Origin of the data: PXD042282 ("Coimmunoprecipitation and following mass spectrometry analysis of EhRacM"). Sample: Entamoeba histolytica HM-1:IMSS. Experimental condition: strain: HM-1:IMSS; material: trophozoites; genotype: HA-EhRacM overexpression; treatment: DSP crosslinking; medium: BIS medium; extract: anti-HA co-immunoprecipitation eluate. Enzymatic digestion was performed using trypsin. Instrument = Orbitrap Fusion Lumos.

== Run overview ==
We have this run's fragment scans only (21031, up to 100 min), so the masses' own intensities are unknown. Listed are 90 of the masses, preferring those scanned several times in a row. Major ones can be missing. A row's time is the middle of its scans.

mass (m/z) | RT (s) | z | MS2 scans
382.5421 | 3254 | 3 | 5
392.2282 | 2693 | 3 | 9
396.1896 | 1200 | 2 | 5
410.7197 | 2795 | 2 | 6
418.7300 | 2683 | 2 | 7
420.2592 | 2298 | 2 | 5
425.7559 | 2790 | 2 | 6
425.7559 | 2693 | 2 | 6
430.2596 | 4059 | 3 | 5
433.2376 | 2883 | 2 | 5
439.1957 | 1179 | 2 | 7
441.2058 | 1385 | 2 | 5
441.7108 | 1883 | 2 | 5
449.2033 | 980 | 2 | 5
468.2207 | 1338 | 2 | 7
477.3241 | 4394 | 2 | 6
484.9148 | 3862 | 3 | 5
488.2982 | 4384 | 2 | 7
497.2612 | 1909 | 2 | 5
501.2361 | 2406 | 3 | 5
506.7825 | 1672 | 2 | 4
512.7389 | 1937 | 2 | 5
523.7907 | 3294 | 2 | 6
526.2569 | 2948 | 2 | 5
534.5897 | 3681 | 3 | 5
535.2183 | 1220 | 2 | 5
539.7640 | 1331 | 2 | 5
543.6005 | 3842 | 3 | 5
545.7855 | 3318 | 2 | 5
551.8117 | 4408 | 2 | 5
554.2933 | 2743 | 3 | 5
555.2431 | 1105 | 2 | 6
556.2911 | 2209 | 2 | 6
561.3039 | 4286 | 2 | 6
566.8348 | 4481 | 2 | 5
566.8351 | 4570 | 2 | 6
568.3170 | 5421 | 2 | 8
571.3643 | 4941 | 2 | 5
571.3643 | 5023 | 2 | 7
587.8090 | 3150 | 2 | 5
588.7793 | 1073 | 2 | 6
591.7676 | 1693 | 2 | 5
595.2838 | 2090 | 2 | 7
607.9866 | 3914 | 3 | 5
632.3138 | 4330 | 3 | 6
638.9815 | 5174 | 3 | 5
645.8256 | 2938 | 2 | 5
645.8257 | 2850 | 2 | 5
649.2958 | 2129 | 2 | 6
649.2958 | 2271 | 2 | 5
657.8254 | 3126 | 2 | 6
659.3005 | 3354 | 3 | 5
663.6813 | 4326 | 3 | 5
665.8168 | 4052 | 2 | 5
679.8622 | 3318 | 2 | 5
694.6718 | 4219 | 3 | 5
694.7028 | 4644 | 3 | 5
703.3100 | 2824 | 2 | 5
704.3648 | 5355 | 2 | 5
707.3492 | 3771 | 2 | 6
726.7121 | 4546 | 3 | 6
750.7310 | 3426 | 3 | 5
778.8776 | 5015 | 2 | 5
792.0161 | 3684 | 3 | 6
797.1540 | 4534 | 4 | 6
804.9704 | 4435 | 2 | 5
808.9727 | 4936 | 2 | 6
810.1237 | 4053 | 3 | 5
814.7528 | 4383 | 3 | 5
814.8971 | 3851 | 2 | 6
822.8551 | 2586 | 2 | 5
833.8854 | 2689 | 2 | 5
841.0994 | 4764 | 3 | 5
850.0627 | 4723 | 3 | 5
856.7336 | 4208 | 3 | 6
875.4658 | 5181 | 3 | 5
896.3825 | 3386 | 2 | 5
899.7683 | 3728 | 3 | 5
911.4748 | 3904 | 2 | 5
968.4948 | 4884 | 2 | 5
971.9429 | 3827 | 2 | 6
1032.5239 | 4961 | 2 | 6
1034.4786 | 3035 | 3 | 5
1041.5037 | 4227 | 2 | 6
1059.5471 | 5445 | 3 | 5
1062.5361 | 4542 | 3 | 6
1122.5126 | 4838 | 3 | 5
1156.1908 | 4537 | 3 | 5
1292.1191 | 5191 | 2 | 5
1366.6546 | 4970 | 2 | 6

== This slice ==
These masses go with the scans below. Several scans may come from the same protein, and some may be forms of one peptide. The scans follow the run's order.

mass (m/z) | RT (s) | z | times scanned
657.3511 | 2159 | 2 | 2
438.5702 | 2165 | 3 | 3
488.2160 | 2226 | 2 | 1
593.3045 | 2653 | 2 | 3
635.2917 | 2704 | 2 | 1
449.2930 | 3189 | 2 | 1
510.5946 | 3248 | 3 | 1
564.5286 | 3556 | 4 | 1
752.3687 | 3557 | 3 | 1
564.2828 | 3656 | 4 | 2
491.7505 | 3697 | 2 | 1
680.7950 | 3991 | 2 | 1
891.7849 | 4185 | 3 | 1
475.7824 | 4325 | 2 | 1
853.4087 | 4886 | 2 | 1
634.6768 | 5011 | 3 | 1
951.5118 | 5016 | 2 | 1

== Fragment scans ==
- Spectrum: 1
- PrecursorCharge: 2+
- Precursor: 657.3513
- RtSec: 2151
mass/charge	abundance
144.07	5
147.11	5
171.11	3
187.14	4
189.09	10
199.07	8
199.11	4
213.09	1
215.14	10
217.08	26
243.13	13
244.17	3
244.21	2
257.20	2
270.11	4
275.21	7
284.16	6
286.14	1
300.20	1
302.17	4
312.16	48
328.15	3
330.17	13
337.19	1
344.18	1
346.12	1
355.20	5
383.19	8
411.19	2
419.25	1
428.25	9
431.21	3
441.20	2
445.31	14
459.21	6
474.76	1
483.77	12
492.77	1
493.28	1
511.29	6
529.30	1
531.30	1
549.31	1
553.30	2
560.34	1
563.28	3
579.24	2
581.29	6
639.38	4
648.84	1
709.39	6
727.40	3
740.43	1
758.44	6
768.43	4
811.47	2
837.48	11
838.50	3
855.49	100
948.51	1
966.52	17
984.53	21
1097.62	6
Best hit: DTIEPTPDGIKK
Estimated confidence: almost certain, 99%
Assignments:
| m/z | ion |
|---|---|
| 147.11 | y1 |
| 171.11 | int. GI |
| 187.14 | int. TI-CO |
| 189.09 | a2 |
| 199.07 | b2-H2O |
| 199.11 | int. PT |
| 213.09 | int. PD |
| 215.14 | int. TI |
| 217.08 | b2 |
| 243.13 | int. IE |
| 257.20 | y2-H2O |
| 270.11 | int. PDG |
| 275.21 | y2 |
| 286.14 | int. DGI |
| 302.17 | a3 |
| 312.16 | b3-H2O |
| 328.15 | int. EPT |
| 330.17 | b3 |
| 344.18 | int. TIE |
| 383.19 | int. PDGI |
| 411.19 | int. PTPD |
| 419.25 | y8-H2O²⁺ |
| 428.25 | y8²⁺ |
| 431.21 | a4 |
| 441.20 | b4-H2O |
| 445.31 | y4 |
| 459.21 | b4 |
| 483.77 | y9-H2O²⁺ |
| 492.77 | y9²⁺ |
| 493.28 | y9²⁺ isotope |
| 511.29 | int. PDGIK |
| 549.31 | y10²⁺ |
| 560.34 | y5 |
| 581.29 | int. PTPDGI |
| 639.38 | y6-H2O |
| 740.43 | y7-H2O |
| 758.44 | y7 |
| 837.48 | y8-H2O |
| 855.49 | y8 |
| 966.52 | y9-H2O |
| 984.53 | y9 |
| 1097.62 | y10 |

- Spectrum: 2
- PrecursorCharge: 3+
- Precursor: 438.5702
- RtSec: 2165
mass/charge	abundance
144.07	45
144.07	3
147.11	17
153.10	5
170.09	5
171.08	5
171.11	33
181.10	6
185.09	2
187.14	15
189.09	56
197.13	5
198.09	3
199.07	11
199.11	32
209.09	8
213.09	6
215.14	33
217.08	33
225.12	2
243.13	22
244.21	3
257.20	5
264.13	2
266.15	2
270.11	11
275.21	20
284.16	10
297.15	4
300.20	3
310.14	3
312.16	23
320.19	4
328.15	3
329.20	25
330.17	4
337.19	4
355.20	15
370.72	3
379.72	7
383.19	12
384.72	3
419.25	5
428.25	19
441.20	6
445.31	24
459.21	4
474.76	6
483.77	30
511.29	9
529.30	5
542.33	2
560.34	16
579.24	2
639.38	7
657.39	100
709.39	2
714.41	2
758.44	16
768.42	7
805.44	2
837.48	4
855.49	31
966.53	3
The same neutral mass as scan 1, in a different charge state and at about the same time. The peaks in common include scan 1's b4, y1, y2, y4, y5, y7, y8 and y8²⁺.
Best hit: DTIEPTPDGIKK
Estimated confidence: almost certain, 99%
Assignments:
| m/z | ion |
|---|---|
| 147.11 | y1 |
| 171.11 | int. GI |
| 181.10 | int. PT-H2O |
| 185.09 | int. PD-CO |
| 187.14 | int. TI-CO |
| 189.09 | a2 |
| 197.13 | int. TI-H2O |
| 199.07 | b2-H2O |
| 199.11 | int. PT |
| 213.09 | int. PD |
| 215.14 | int. TI |
| 217.08 | b2 |
| 225.12 | int. IE-H2O |
| 243.13 | int. IE |
| 257.20 | y2-H2O |
| 270.11 | int. PDG |
| 275.21 | y2 |
| 310.14 | int. EPT-H2O |
| 312.16 | b3-H2O |
| 320.19 | y6-H2O²⁺ |
| 328.15 | int. EPT |
| 329.20 | y6²⁺ |
| 330.17 | b3 |
| 370.72 | y7-H2O²⁺ |
| 379.72 | y7²⁺ |
| 383.19 | int. PDGI |
| 419.25 | y8-H2O²⁺ |
| 428.25 | y8²⁺ |
| 441.20 | b4-H2O |
| 445.31 | y4 |
| 459.21 | b4 |
| 483.77 | y9-H2O²⁺ |
| 511.29 | int. PDGIK |
| 542.33 | y5-H2O |
| 560.34 | y5 |
| 639.38 | y6-H2O |
| 657.39 | y6 |
| 758.44 | y7 |
| 837.48 | y8-H2O |
| 855.49 | y8 |
| 966.53 | y9-H2O |

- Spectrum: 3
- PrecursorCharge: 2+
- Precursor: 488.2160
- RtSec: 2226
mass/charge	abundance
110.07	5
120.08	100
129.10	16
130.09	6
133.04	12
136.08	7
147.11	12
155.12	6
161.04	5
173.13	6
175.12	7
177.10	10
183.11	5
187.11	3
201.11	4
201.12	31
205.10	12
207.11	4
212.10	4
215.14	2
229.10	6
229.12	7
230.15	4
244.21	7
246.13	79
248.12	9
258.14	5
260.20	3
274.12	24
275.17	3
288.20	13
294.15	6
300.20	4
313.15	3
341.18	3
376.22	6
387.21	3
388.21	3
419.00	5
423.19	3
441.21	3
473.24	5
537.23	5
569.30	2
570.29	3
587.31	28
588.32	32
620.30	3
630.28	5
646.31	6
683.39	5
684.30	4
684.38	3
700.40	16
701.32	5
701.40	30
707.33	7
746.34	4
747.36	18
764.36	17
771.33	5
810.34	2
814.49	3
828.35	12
Best hit: FGSFNEM[Oxidation]K
Estimated confidence: almost certain, 99%
Assignments:
| m/z | ion |
|---|---|
| 120.08 | immonium F |
| 129.10 | y1-H2O |
| 130.09 | y1-NH3 |
| 147.11 | y1 |
| 177.10 | a2 |
| 205.10 | b2 |
| 230.15 | y2-CH4SO |
| 294.15 | y2 |
| 423.19 | y3 |
| 473.24 | y4-CH4SO |
| 537.23 | y4 |
| 620.30 | y5-CH4SO |
| 684.30 | y5 |
| 707.33 | y6-CH4SO |
| 764.36 | y7-CH4SO |
| 771.33 | y6 |
| 810.34 | y7-H2O |
| 828.35 | y7 |
Likely also present: C[Carbamidomethyl]ILPNTQK (2+), giving b2 274.12, y2 275.17, y3 376.22, b3 387.21, y5 587.31, y6 700.40

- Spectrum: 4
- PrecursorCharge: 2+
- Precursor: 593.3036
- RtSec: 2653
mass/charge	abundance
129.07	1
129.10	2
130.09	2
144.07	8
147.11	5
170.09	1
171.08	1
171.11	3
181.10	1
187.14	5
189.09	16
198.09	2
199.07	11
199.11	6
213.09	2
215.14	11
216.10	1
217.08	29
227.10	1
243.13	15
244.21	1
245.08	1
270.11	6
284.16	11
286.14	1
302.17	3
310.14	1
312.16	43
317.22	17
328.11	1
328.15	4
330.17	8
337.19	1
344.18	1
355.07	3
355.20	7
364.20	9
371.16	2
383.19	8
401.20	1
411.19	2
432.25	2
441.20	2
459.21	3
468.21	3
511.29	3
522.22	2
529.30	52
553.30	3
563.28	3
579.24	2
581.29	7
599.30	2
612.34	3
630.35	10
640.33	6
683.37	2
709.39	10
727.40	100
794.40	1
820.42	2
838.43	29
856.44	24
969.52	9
Compared with scan 1, the neutral mass is about 128.10 Da lighter. Shared peaks include that scan's b2, b3, b4 and y1. Moved by the same mass, divided by the ion's charge: that scan's y4 to 317.22 (y3 here), y5 to 432.25 (y4 here), y7 to 630.35 (y6 here), y8 to 727.40 (y7 here), y8²⁺ to 364.20 (y7²⁺ here).
Best hit: DTIEPTPDGIK
Estimated confidence: almost certain, 99%
Assignments:
| m/z | ion |
|---|---|
| 129.10 | y1-H2O |
| 130.09 | y1-NH3 |
| 147.11 | y1 |
| 171.11 | int. GI |
| 181.10 | int. PT-H2O |
| 187.14 | int. TI-CO |
| 189.09 | a2 |
| 199.07 | b2-H2O |
| 199.11 | int. PT |
| 213.09 | int. PD |
| 215.14 | int. TI |
| 217.08 | b2 |
| 227.10 | int. EP |
| 243.13 | int. IE |
| 270.11 | int. PDG |
| 286.14 | int. DGI |
| 302.17 | a3 |
| 310.14 | int. EPT-H2O |
| 312.16 | b3-H2O |
| 317.22 | y3 |
| 328.15 | int. EPT |
| 330.17 | b3 |
| 344.18 | int. TIE |
| 355.20 | y7-H2O²⁺ |
| 364.20 | y7²⁺ |
| 371.16 | int. TPDG |
| 383.19 | int. PDGI |
| 411.19 | int. PTPD |
| 432.25 | y4 |
| 441.20 | b4-H2O |
| 459.21 | b4 |
| 468.21 | int. PTPDG |
| 511.29 | y5-H2O |
| 529.30 | y5 |
| 581.29 | int. PTPDGI |
| 612.34 | y6-H2O |
| 630.35 | y6 |
| 709.39 | y7-H2O |
| 727.40 | y7 |
| 838.43 | y8-H2O |
| 856.44 | y8 |
| 969.52 | y9 |

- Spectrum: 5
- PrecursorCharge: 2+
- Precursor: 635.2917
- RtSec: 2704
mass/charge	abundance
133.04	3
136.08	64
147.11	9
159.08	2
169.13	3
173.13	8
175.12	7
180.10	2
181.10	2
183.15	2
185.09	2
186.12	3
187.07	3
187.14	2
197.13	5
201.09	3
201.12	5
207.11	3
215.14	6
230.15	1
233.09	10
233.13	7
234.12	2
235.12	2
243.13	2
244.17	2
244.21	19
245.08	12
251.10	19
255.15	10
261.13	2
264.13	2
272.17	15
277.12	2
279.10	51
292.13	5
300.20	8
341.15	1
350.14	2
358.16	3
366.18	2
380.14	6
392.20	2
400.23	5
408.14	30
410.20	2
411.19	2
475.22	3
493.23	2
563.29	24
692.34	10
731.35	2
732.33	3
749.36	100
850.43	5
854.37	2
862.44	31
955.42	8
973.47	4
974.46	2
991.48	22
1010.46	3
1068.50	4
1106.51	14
Best hit: YDEIGEYQPR
Estimated confidence: almost certain, 99%
Assignments:
| m/z | ion |
|---|---|
| 136.08 | immonium Y |
| 159.08 | int. GE-CO |
| 175.12 | y1 |
| 187.07 | int. GE |
| 215.14 | int. EI-CO |
| 243.13 | int. EI |
| 245.08 | int. DE |
| 251.10 | a2 |
| 255.15 | y2-NH3 |
| 264.13 | int. YQ-CO |
| 272.17 | y2 |
| 279.10 | b2 |
| 292.13 | int. YQ |
| 350.14 | int. GEY |
| 358.16 | int. DEI |
| 366.18 | y6-H2O²⁺ |
| 380.14 | a3 |
| 400.23 | y3 |
| 408.14 | b3 |
| 563.29 | y4 |
| 692.34 | y5 |
| 731.35 | y6-H2O |
| 732.33 | y6-NH3 |
| 749.36 | y6 |
| 862.44 | y7 |
| 973.47 | y8-H2O |
| 974.46 | y8-NH3 |
| 991.48 | y8 |
| 1106.51 | y9 |

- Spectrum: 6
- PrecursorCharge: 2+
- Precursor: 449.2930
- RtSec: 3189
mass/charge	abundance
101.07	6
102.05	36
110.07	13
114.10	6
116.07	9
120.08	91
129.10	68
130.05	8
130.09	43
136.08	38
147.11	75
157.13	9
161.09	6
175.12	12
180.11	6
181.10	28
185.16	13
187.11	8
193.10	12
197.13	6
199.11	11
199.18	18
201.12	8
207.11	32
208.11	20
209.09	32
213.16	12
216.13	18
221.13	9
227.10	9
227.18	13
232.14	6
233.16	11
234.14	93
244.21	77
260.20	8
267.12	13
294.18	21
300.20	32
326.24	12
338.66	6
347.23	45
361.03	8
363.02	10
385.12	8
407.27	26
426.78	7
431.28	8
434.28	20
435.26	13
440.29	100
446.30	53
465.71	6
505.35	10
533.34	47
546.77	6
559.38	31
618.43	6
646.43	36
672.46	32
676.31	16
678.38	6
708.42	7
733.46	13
Best hit: QPLLVISK
Estimated confidence: almost certain, 99%
Assignments:
| m/z | ion |
|---|---|
| 101.07 | a1 |
| 129.10 | y1-H2O |
| 130.09 | y1-NH3 |
| 147.11 | y1 |
| 185.16 | int. LV-CO |
| 199.18 | int. LL-CO |
| 201.12 | int. IS |
| 208.11 | b2-H2O |
| 209.09 | b2-NH3 |
| 213.16 | int. LV |
| 216.13 | y2-H2O |
| 227.18 | int. LL |
| 234.14 | y2 |
| 326.24 | int. LLV |
| 347.23 | y3 |
| 434.28 | b4-H2O |
| 435.26 | b4-NH3 |
| 440.29 | parent-H2O²⁺ |
| 446.30 | y4 |
| 533.34 | b5-H2O |
| 559.38 | y5 |
| 646.43 | b6-H2O |
| 672.46 | y6 |
| 733.46 | b7-H2O |

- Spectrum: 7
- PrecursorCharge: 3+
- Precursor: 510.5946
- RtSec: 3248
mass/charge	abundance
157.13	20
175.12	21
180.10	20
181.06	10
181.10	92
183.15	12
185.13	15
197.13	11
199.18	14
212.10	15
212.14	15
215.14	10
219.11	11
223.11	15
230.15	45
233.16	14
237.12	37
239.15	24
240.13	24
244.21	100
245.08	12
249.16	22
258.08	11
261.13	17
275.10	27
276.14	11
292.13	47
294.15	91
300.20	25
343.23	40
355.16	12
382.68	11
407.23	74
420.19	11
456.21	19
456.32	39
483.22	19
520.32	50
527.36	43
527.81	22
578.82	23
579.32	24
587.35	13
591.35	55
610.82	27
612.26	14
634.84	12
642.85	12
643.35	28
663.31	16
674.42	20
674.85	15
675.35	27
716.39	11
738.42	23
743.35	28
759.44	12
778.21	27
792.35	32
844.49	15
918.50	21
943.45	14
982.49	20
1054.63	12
Best hit: YQQKDEFALLM[Oxidation]K
Estimated confidence: almost certain, 99%
Assignments:
| m/z | ion |
|---|---|
| 230.15 | y2-CH4SO |
| 275.10 | b2-NH3 |
| 276.14 | y2-H2O |
| 292.13 | b2 |
| 294.15 | y2 |
| 343.23 | y3-CH4SO |
| 407.23 | y3 |
| 420.19 | b3 |
| 456.32 | y4-CH4SO |
| 520.32 | y4 |
| 527.36 | y5-CH4SO |
| 591.35 | y5 |
| 610.82 | y10-H2O²⁺ |
| 663.31 | b5 |
| 674.42 | y6-CH4SO |
| 674.85 | y11-H2O²⁺ |
| 675.35 | y11-NH3²⁺ |
| 738.42 | y6 |
| 792.35 | b6 |
| 918.50 | y8-CH4SO |
| 982.49 | y8 |

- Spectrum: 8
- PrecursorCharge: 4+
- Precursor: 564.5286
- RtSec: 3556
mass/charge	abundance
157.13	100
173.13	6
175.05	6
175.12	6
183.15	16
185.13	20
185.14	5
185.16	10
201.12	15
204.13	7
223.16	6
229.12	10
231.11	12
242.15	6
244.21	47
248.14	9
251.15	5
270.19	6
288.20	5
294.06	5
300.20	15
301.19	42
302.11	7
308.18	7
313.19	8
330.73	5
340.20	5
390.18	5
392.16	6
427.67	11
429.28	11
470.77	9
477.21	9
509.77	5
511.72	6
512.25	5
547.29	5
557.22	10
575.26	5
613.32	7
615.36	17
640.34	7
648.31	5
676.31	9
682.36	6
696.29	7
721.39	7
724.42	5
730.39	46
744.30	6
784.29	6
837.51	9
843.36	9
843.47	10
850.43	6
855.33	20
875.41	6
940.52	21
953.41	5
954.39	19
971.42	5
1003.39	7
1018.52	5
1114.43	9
Best hit: AIQFSDEHGAVC[Carbamidomethyl]PLN[Deamidated]WKPGK
Estimated confidence: almost certain, 99%
Assignments:
| m/z | ion |
|---|---|
| 157.13 | a2 |
| 185.13 | b2 |
| 201.12 | int. LN[Deamidated]-CO |
| 204.13 | y2 |
| 229.12 | int. LN[Deamidated] |
| 242.15 | int. IQ |
| 301.19 | y3 |
| 302.11 | int. N[Deamidated]W |
| 308.18 | y5²⁺ |
| 313.19 | b3 |
| 429.28 | y4 |
| 470.77 | y8²⁺ |
| 512.25 | int. PLN[Deamidated]W |
| 547.29 | b5 |
| 615.36 | y5 |
| 640.34 | int. PLN[Deamidated]WK |
| 648.31 | y17³⁺ |
| 730.39 | y6 |
| 843.47 | y7 |
| 940.52 | y8 |

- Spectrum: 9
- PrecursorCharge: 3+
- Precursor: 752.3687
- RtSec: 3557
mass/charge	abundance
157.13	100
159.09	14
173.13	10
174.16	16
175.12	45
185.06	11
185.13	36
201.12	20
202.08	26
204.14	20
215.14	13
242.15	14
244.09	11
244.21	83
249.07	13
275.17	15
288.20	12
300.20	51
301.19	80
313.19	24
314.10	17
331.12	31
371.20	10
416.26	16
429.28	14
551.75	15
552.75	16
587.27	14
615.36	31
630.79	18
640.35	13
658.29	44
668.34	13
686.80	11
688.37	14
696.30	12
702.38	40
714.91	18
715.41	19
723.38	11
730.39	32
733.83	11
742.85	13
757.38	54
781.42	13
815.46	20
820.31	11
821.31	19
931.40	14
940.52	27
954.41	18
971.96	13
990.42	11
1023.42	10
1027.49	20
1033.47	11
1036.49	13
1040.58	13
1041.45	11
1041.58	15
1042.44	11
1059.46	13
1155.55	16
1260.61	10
Same neutral mass as scan 8, at another charge and at about the same time. Shared peaks include that scan's b2, b3, y2, y3, y4, y5, y6 and y8.
Best hit: AIQFSDEHGAVC[Carbamidomethyl]PLN[Deamidated]WKPGK
Estimated confidence: highly likely, 90%
Assignments:
| m/z | ion |
|---|---|
| 157.13 | a2 |
| 159.09 | immonium W |
| 185.13 | b2 |
| 204.14 | y2 |
| 301.19 | y3 |
| 313.19 | b3 |
| 429.28 | y4 |
| 615.36 | y5 |
| 640.35 | int. PLN[Deamidated]WK |
| 658.29 | b12²⁺ |
| 730.39 | y6 |
| 940.52 | y8 |
| 971.96 | y17²⁺ |
| 1027.49 | y18-NH3²⁺ |
| 1155.55 | b11 |

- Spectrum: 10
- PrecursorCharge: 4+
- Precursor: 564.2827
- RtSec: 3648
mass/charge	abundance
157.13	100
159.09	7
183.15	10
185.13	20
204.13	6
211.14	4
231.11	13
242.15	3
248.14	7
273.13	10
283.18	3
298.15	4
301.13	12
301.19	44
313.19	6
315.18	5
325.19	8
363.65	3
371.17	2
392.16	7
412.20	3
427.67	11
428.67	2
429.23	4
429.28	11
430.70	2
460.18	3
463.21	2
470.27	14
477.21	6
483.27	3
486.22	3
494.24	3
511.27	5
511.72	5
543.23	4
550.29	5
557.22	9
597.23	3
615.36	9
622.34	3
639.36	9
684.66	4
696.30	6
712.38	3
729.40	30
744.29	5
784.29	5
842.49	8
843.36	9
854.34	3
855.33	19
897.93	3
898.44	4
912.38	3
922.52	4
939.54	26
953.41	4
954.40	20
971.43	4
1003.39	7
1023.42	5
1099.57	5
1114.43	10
Compared with scan 9, the neutral mass is about 0.98 Da lighter. Shared peaks include scan 9's b2, b3, y2, y3, y4 and y5. Moved by the same mass: that scan's y6 to 729.40, y8 to 939.54.
Best hit: AIQFSDEHGAVC[Carbamidomethyl]PLNWKPGK
Estimated confidence: almost certain, 99%
Assignments:
| m/z | ion |
|---|---|
| 157.13 | a2 |
| 159.09 | immonium W |
| 183.15 | int. PL-CO |
| 185.13 | b2 |
| 204.13 | y2 |
| 211.14 | int. PL |
| 242.15 | int. IQ |
| 273.13 | int. NW-CO |
| 283.18 | y3-H2O |
| 301.13 | int. NW |
| 301.19 | y3 |
| 313.19 | b3 |
| 315.18 | int. WK |
| 325.19 | int. PLN |
| 371.17 | int. C[Carbamidomethyl]PL |
| 429.23 | int. NWK |
| 429.28 | y4 |
| 470.27 | y8²⁺ |
| 511.27 | int. PLNW |
| 550.29 | y9²⁺ |
| 615.36 | y5 |
| 639.36 | int. PLNWK |
| 712.38 | y6-NH3 |
| 729.40 | y6 |
| 842.49 | y7 |
| 897.93 | y16²⁺ |
| 898.44 | y16²⁺ isotope |
| 922.52 | y8-NH3 |
| 939.54 | y8 |
| 1099.57 | y9 |

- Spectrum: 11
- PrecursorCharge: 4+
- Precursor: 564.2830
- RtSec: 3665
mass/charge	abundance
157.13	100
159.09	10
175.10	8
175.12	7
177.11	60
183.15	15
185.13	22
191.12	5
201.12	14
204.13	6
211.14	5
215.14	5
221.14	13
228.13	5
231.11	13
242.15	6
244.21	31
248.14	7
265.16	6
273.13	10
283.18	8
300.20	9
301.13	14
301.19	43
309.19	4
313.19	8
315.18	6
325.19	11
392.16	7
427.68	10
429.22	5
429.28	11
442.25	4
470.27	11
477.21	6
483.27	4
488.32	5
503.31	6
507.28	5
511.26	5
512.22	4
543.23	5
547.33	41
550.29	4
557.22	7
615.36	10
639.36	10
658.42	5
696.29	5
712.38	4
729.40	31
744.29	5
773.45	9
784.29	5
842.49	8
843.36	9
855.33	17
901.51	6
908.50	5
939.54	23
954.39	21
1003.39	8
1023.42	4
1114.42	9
Same precursor as scan 10 and at about the same time. The peaks in common include that scan's y3, y4, y5, y6, y7, y8, y8²⁺ and y9²⁺.
Best hit: AIQFSDEHGAVC[Carbamidomethyl]PLNWKPGK
Estimated confidence: almost certain, 99%
Assignments:
| m/z | ion |
|---|---|
| 157.13 | a2 |
| 159.09 | immonium W |
| 185.13 | b2 |
| 204.13 | y2 |
| 228.13 | int. GAV |
| 283.18 | y3-H2O |
| 301.19 | y3 |
| 313.19 | b3 |
| 325.19 | int. PLN |
| 429.22 | int. NWK |
| 429.28 | y4 |
| 470.27 | y8²⁺ |
| 511.26 | int. PLNW |
| 550.29 | y9²⁺ |
| 615.36 | y5 |
| 639.36 | int. PLNWK |
| 712.38 | y6-NH3 |
| 729.40 | y6 |
| 842.49 | y7 |
| 939.54 | y8 |

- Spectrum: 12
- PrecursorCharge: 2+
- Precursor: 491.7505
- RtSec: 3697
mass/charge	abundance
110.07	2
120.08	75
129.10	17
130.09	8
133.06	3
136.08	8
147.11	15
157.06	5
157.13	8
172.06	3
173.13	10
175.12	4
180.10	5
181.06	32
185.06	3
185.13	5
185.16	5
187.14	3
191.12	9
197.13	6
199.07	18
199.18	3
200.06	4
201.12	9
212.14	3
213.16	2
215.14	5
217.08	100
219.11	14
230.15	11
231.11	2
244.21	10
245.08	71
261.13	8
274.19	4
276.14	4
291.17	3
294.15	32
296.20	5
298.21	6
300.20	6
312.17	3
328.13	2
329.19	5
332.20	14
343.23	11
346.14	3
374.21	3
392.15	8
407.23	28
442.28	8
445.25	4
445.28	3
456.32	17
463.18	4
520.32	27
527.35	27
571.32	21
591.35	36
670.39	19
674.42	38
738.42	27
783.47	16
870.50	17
Relative to scan 7, the neutral mass is about 547.28 Da lighter. Recurring here: that scan's y2, y3, y4, y5 and y6. Shifted by that mass: that scan's b6 to 245.08 (b2 here).
Best hit: DEFALLM[Oxidation]K
Estimated confidence: almost certain, 99%
Assignments:
| m/z | ion |
|---|---|
| 120.08 | immonium F |
| 129.10 | y1-H2O |
| 130.09 | y1-NH3 |
| 147.11 | y1 |
| 157.13 | int. AL-CO |
| 185.13 | int. AL |
| 191.12 | int. FA-CO |
| 217.08 | a2 |
| 219.11 | int. FA |
| 230.15 | y2-CH4SO |
| 245.08 | b2 |
| 261.13 | int. LM[Oxidation] |
| 276.14 | y2-H2O |
| 294.15 | y2 |
| 298.21 | int. ALL |
| 332.20 | int. FAL |
| 343.23 | y3-CH4SO |
| 374.21 | int. LLM[Oxidation] |
| 392.15 | b3 |
| 407.23 | y3 |
| 445.25 | int. ALLM[Oxidation] |
| 445.28 | int. FALL |
| 456.32 | y4-CH4SO |
| 463.18 | b4 |
| 520.32 | y4 |
| 527.35 | y5-CH4SO |
| 591.35 | y5 |
| 674.42 | y6-CH4SO |
| 738.42 | y6 |

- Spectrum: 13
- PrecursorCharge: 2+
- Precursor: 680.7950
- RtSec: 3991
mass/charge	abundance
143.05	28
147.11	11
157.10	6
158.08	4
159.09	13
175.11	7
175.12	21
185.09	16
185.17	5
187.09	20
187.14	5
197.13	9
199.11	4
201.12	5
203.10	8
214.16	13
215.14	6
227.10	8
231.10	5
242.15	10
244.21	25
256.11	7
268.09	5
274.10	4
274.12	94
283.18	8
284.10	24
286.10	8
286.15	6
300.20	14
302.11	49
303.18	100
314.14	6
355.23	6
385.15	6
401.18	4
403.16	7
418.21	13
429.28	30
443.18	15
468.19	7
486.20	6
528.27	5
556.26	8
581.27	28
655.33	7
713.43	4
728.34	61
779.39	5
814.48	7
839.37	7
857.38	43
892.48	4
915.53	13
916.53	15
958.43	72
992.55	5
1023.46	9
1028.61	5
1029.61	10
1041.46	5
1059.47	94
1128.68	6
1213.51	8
Best hit: DWTTEFYDQR
Estimated confidence: almost certain, 99%
Assignments:
| m/z | ion |
|---|---|
| 159.09 | immonium W |
| 175.11 | int. TT-CO |
| 175.12 | y1 |
| 185.09 | int. TT-H2O |
| 203.10 | int. TT |
| 231.10 | int. TE |
| 274.12 | a2 |
| 284.10 | b2-H2O |
| 286.15 | y2-NH3 |
| 302.11 | b2 |
| 303.18 | y2 |
| 385.15 | b3-H2O |
| 401.18 | y3-NH3 |
| 403.16 | b3 |
| 418.21 | y3 |
| 486.20 | b4-H2O |
| 581.27 | y4 |
| 728.34 | y5 |
| 839.37 | y6-H2O |
| 857.38 | y6 |
| 958.43 | y7 |
| 1041.46 | y8-H2O |
| 1059.47 | y8 |
Likely also present: QLLPETDIVITTANVPGKK (3+), giving y1 147.11, b2 242.15, b3 355.23, y4 429.28, y7 713.43, y8 814.48, y9 915.53, y10 1028.61

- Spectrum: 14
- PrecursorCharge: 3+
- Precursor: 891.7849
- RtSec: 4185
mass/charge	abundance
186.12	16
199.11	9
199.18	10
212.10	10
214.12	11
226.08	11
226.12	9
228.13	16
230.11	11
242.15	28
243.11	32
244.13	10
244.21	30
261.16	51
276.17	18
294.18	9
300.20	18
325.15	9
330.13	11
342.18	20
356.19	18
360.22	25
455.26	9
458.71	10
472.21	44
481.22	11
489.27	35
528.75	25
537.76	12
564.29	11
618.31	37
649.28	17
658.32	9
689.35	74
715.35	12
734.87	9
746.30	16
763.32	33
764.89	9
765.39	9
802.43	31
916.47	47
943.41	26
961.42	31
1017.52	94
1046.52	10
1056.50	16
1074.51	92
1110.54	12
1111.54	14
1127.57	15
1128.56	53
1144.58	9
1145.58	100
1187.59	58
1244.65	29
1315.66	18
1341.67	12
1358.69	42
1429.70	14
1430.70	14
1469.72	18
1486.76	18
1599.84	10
Best hit: FKEEDNPTLIQNVQTNLAEEVNK
Estimated confidence: almost certain, 99%
Assignments:
| m/z | ion |
|---|---|
| 186.12 | int. NV-CO |
| 199.11 | int. PT |
| 212.10 | int. NP |
| 214.12 | int. NV |
| 228.13 | int. VQ |
| 230.11 | int. QT |
| 242.15 | int. IQ |
| 243.11 | int. QN |
| 244.13 | y2-NH3 |
| 261.16 | y2 |
| 276.17 | b2 |
| 330.13 | int. AEE |
| 342.18 | int. QNV |
| 356.19 | int. IQN |
| 360.22 | y3 |
| 455.26 | int. IQNV |
| 472.21 | b8-H2O²⁺ |
| 481.22 | b8²⁺ |
| 489.27 | y4 |
| 528.75 | b9-H2O²⁺ |
| 537.76 | b9²⁺ |
| 564.29 | y10-H2O²⁺ |
| 618.31 | y5 |
| 649.28 | b5 |
| 658.32 | b11²⁺ |
| 689.35 | y6 |
| 715.35 | b12²⁺ |
| 734.87 | y13-H2O²⁺ |
| 746.30 | b6-NH3 |
| 763.32 | b6 |
| 764.89 | b13²⁺ |
| 765.39 | b13²⁺ isotope |
| 802.43 | y7 |
| 916.47 | y8 |
| 943.41 | b8-H2O |
| 961.42 | b8 |
| 1017.52 | y9 |
| 1046.52 | a9 |
| 1056.50 | b9-H2O |
| 1074.51 | b9 |
| 1127.57 | y10-H2O |
| 1128.56 | y10-NH3 |
| 1145.58 | y10 |
| 1187.59 | b10 |
| 1244.65 | y11 |
| 1315.66 | b11 |
| 1341.67 | y12-NH3 |
| 1358.69 | y12 |
| 1429.70 | b12 |
| 1430.70 | b12 isotope |
| 1469.72 | y13-NH3 |
| 1486.76 | y13 |
| 1599.84 | y14 |

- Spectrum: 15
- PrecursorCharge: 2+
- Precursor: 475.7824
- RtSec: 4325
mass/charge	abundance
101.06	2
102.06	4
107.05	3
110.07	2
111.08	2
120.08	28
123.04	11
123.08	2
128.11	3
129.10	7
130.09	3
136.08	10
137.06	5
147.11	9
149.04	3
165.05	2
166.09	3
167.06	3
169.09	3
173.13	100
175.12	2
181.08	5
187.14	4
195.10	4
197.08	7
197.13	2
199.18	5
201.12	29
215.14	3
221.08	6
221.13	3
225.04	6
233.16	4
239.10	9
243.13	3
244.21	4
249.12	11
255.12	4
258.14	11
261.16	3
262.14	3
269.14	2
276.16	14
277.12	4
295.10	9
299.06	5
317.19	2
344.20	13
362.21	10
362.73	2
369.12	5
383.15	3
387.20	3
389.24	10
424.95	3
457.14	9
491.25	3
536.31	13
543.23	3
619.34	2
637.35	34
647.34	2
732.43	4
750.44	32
Best hit: SLITFLEK
Estimated confidence: almost certain, 99%
Assignments:
| m/z | ion |
|---|---|
| 102.06 | immonium E |
| 120.08 | immonium F |
| 129.10 | y1-H2O |
| 130.09 | y1-NH3 |
| 147.11 | y1 |
| 173.13 | a2 |
| 187.14 | int. IT-CO |
| 197.13 | int. IT-H2O |
| 201.12 | b2 |
| 215.14 | int. IT |
| 221.13 | int. TF-CO |
| 233.16 | int. FL-CO |
| 243.13 | int. LE |
| 249.12 | int. TF |
| 258.14 | y2-H2O |
| 261.16 | int. FL |
| 276.16 | y2 |
| 344.20 | int. ITF-H2O |
| 362.21 | int. ITF |
| 389.24 | y3 |
| 491.25 | int. TFLE |
| 536.31 | y4 |
| 619.34 | y5-H2O |
| 637.35 | y5 |
| 732.43 | y6-H2O |
| 750.44 | y6 |

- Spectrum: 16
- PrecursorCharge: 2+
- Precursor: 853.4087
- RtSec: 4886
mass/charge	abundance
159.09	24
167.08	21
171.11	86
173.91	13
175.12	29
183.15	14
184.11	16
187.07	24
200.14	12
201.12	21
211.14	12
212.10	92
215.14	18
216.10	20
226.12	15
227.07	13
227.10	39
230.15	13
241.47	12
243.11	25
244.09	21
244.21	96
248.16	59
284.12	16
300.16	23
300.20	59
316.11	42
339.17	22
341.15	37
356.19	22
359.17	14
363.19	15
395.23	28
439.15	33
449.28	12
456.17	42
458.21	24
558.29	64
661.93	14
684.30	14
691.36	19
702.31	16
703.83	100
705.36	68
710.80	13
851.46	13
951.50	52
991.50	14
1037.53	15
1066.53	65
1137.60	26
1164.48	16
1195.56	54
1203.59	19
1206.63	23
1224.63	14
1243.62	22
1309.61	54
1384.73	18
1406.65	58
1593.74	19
Best hit: IGEPNEDVFFYFTK
Estimated confidence: almost certain, 99%
Assignments:
| m/z | ion |
|---|---|
| 171.11 | b2 |
| 230.15 | y2-H2O |
| 248.16 | y2 |
| 284.12 | int. GEP |
| 300.16 | b3 |
| 341.15 | int. EPN |
| 395.23 | y3 |
| 456.17 | int. PNED |
| 458.21 | int. FFY |
| 558.29 | y4 |
| 702.31 | int. PNEDVF |
| 703.83 | y11²⁺ |
| 705.36 | y5 |
| 951.50 | y7 |
| 1066.53 | y8 |
| 1195.56 | y9 |
| 1309.61 | y10 |
| 1406.65 | y11 |

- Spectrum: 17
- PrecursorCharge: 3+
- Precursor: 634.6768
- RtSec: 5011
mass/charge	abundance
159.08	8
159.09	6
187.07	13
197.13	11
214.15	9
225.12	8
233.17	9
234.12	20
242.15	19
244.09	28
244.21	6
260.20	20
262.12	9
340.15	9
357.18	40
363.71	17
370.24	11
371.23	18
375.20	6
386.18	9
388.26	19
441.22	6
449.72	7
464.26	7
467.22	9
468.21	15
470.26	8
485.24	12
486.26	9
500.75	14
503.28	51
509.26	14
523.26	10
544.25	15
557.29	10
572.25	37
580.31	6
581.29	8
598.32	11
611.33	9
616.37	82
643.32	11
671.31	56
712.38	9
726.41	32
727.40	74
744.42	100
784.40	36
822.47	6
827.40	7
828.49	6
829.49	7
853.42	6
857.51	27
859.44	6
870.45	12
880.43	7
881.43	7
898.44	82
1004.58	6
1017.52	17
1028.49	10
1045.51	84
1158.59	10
Best hit: ADTFHVLNFLQIDQLK
Estimated confidence: almost certain, 99%
Assignments:
| m/z | ion |
|---|---|
| 159.08 | a2 |
| 187.07 | b2 |
| 214.15 | int. LQ-CO |
| 234.12 | int. NF-CO |
| 242.15 | int. LQ |
| 244.09 | int. DQ |
| 260.20 | y2 |
| 262.12 | int. NF |
| 357.18 | int. QID |
| 363.71 | y6-H2O²⁺ |
| 370.24 | y3-H2O |
| 371.23 | y3-NH3 |
| 375.20 | int. LNF |
| 386.18 | int. TFH |
| 388.26 | y3 |
| 449.72 | b8²⁺ |
| 464.26 | int. HVLN |
| 470.26 | int. LQID |
| 485.24 | int. QIDQ |
| 486.26 | y4-NH3 |
| 503.28 | y4 |
| 523.26 | b9²⁺ |
| 544.25 | a5 |
| 572.25 | b5 |
| 616.37 | y5 |
| 643.32 | a6 |
| 671.31 | b6 |
| 726.41 | y6-H2O |
| 727.40 | y6-NH3 |
| 744.42 | y6 |
| 784.40 | b7 |
| 857.51 | y7 |
| 870.45 | a8 |
| 880.43 | b8-H2O |
| 881.43 | b8-H2O isotope |
| 898.44 | b8 |
| 1004.58 | y8 |
| 1017.52 | a9 |
| 1028.49 | b9-NH3 |
| 1045.51 | b9 |
| 1158.59 | b10 |

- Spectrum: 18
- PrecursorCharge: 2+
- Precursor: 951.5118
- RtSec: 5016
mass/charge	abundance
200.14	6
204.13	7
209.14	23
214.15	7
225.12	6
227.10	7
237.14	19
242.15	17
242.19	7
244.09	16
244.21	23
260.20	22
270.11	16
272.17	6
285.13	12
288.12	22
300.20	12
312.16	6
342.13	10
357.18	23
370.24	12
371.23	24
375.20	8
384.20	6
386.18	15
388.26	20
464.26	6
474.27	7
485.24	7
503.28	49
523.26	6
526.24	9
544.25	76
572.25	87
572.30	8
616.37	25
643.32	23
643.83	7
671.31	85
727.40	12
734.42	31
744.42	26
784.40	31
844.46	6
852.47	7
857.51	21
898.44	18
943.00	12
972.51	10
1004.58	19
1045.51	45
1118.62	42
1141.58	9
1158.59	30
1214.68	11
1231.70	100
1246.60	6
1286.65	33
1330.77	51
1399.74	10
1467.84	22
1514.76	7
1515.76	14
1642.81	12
Same neutral mass as scan 17, in a different charge state and at about the same time. The peaks in common include that scan's b10, y2, y3, y4, y5, y6, y7 and y8.
Best hit: ADTFHVLNFLQIDQLK
Estimated confidence: almost certain, 99%
Assignments:
| m/z | ion |
|---|---|
| 209.14 | int. HV-CO |
| 214.15 | int. LQ-CO |
| 237.14 | int. HV |
| 242.15 | int. LQ |
| 242.19 | y2-H2O |
| 244.09 | int. DQ |
| 260.20 | y2 |
| 270.11 | b3-H2O |
| 285.13 | int. FH |
| 288.12 | b3 |
| 357.18 | int. QID |
| 370.24 | y3-H2O |
| 371.23 | y3-NH3 |
| 375.20 | int. LNF |
| 384.20 | int. FHV |
| 386.18 | int. TFH |
| 388.26 | y3 |
| 464.26 | int. HVLN |
| 474.27 | int. VLNF |
| 503.28 | y4 |
| 523.26 | b9²⁺ |
| 544.25 | a5 |
| 572.25 | b5 |
| 616.37 | y5 |
| 643.32 | a6 |
| 643.83 | b11²⁺ |
| 671.31 | b6 |
| 727.40 | y6-NH3 |
| 734.42 | y12²⁺ |
| 744.42 | y6 |
| 784.40 | b7 |
| 857.51 | y7 |
| 898.44 | b8 |
| 943.00 | parent-NH3²⁺ |
| 1004.58 | y8 |
| 1045.51 | b9 |
| 1118.62 | y9 |
| 1141.58 | b10-NH3 |
| 1158.59 | b10 |
| 1214.68 | y10-NH3 |
| 1231.70 | y10 |
| 1286.65 | b11 |
| 1330.77 | y11 |
| 1399.74 | b12 |
| 1467.84 | y12 |
| 1514.76 | b13 |
| 1642.81 | b14 |

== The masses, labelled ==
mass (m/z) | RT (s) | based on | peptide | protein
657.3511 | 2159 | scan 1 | DTIEPTPDGIKK | Putative peroxiredoxin (P19476)
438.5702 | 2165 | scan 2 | DTIEPTPDGIKK | Putative peroxiredoxin (P19476)
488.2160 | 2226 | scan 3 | FGSFNEM[Oxidation]K | TLDc domain-containing protein (C4LZP0)
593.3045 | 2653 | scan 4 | DTIEPTPDGIK | Putative peroxiredoxin (P19476)
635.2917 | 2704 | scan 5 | YDEIGEYQPR | TLDc domain-containing protein (C4LZP0)
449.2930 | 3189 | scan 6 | QPLLVISK | Uncharacterized protein (C4M8Y6)
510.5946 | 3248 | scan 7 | YQQKDEFALLM[Oxidation]K | Uncharacterized protein (C4M8Y6)
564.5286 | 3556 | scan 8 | AIQFSDEHGAVC[Carbamidomethyl]PLN[Deamidated]WKPGK | Putative peroxiredoxin (P19476)
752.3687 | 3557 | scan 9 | AIQFSDEHGAVC[Carbamidomethyl]PLN[Deamidated]WKPGK | Putative peroxiredoxin (P19476)
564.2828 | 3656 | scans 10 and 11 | AIQFSDEHGAVC[Carbamidomethyl]PLNWKPGK | Putative peroxiredoxin (P19476)
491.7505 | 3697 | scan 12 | DEFALLM[Oxidation]K | Uncharacterized protein (C4M8Y6)
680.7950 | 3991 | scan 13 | DWTTEFYDQR | Syntaxin, putative (A0A8U0WPW9)
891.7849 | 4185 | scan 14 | FKEEDNPTLIQNVQTNLAEEVNK | Syntaxin, putative (A0A8U0WPW9)
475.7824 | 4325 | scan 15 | SLITFLEK | RhoGAP domain containing protein (C4LUD2)
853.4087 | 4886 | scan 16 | IGEPNEDVFFYFTK | TLDc domain-containing protein (C4LZP0)
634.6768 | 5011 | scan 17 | ADTFHVLNFLQIDQLK | Uncharacterized protein (C4M8Y6)
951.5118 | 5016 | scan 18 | ADTFHVLNFLQIDQLK | Uncharacterized protein (C4M8Y6)

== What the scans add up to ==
- Scans 1, 2, 4, 8, 9, 10 and 11: 3 peptides of Putative peroxiredoxin (P19476). These scans cover residues 197-228 of its 233 residues.
- Scans 3, 5 and 16: 3 peptides of TLDc domain-containing protein (EHI_038560, C4LZP0). These scans cover residues 85-92, 163-172 and 293-306 of its 356 residues.
- Scans 6, 7, 12, 17 and 18: 4 peptides of Uncharacterized protein (EHI_086380, C4M8Y6). These scans cover residues 7-18, 21-36 and 104-111 of its 309 residues.
- Scans 13 and 14: 2 peptides of Syntaxin, putative (EHI_164320, A0A8U0WPW9). These scans cover residues 9-18 and 109-131 of its 278 residues.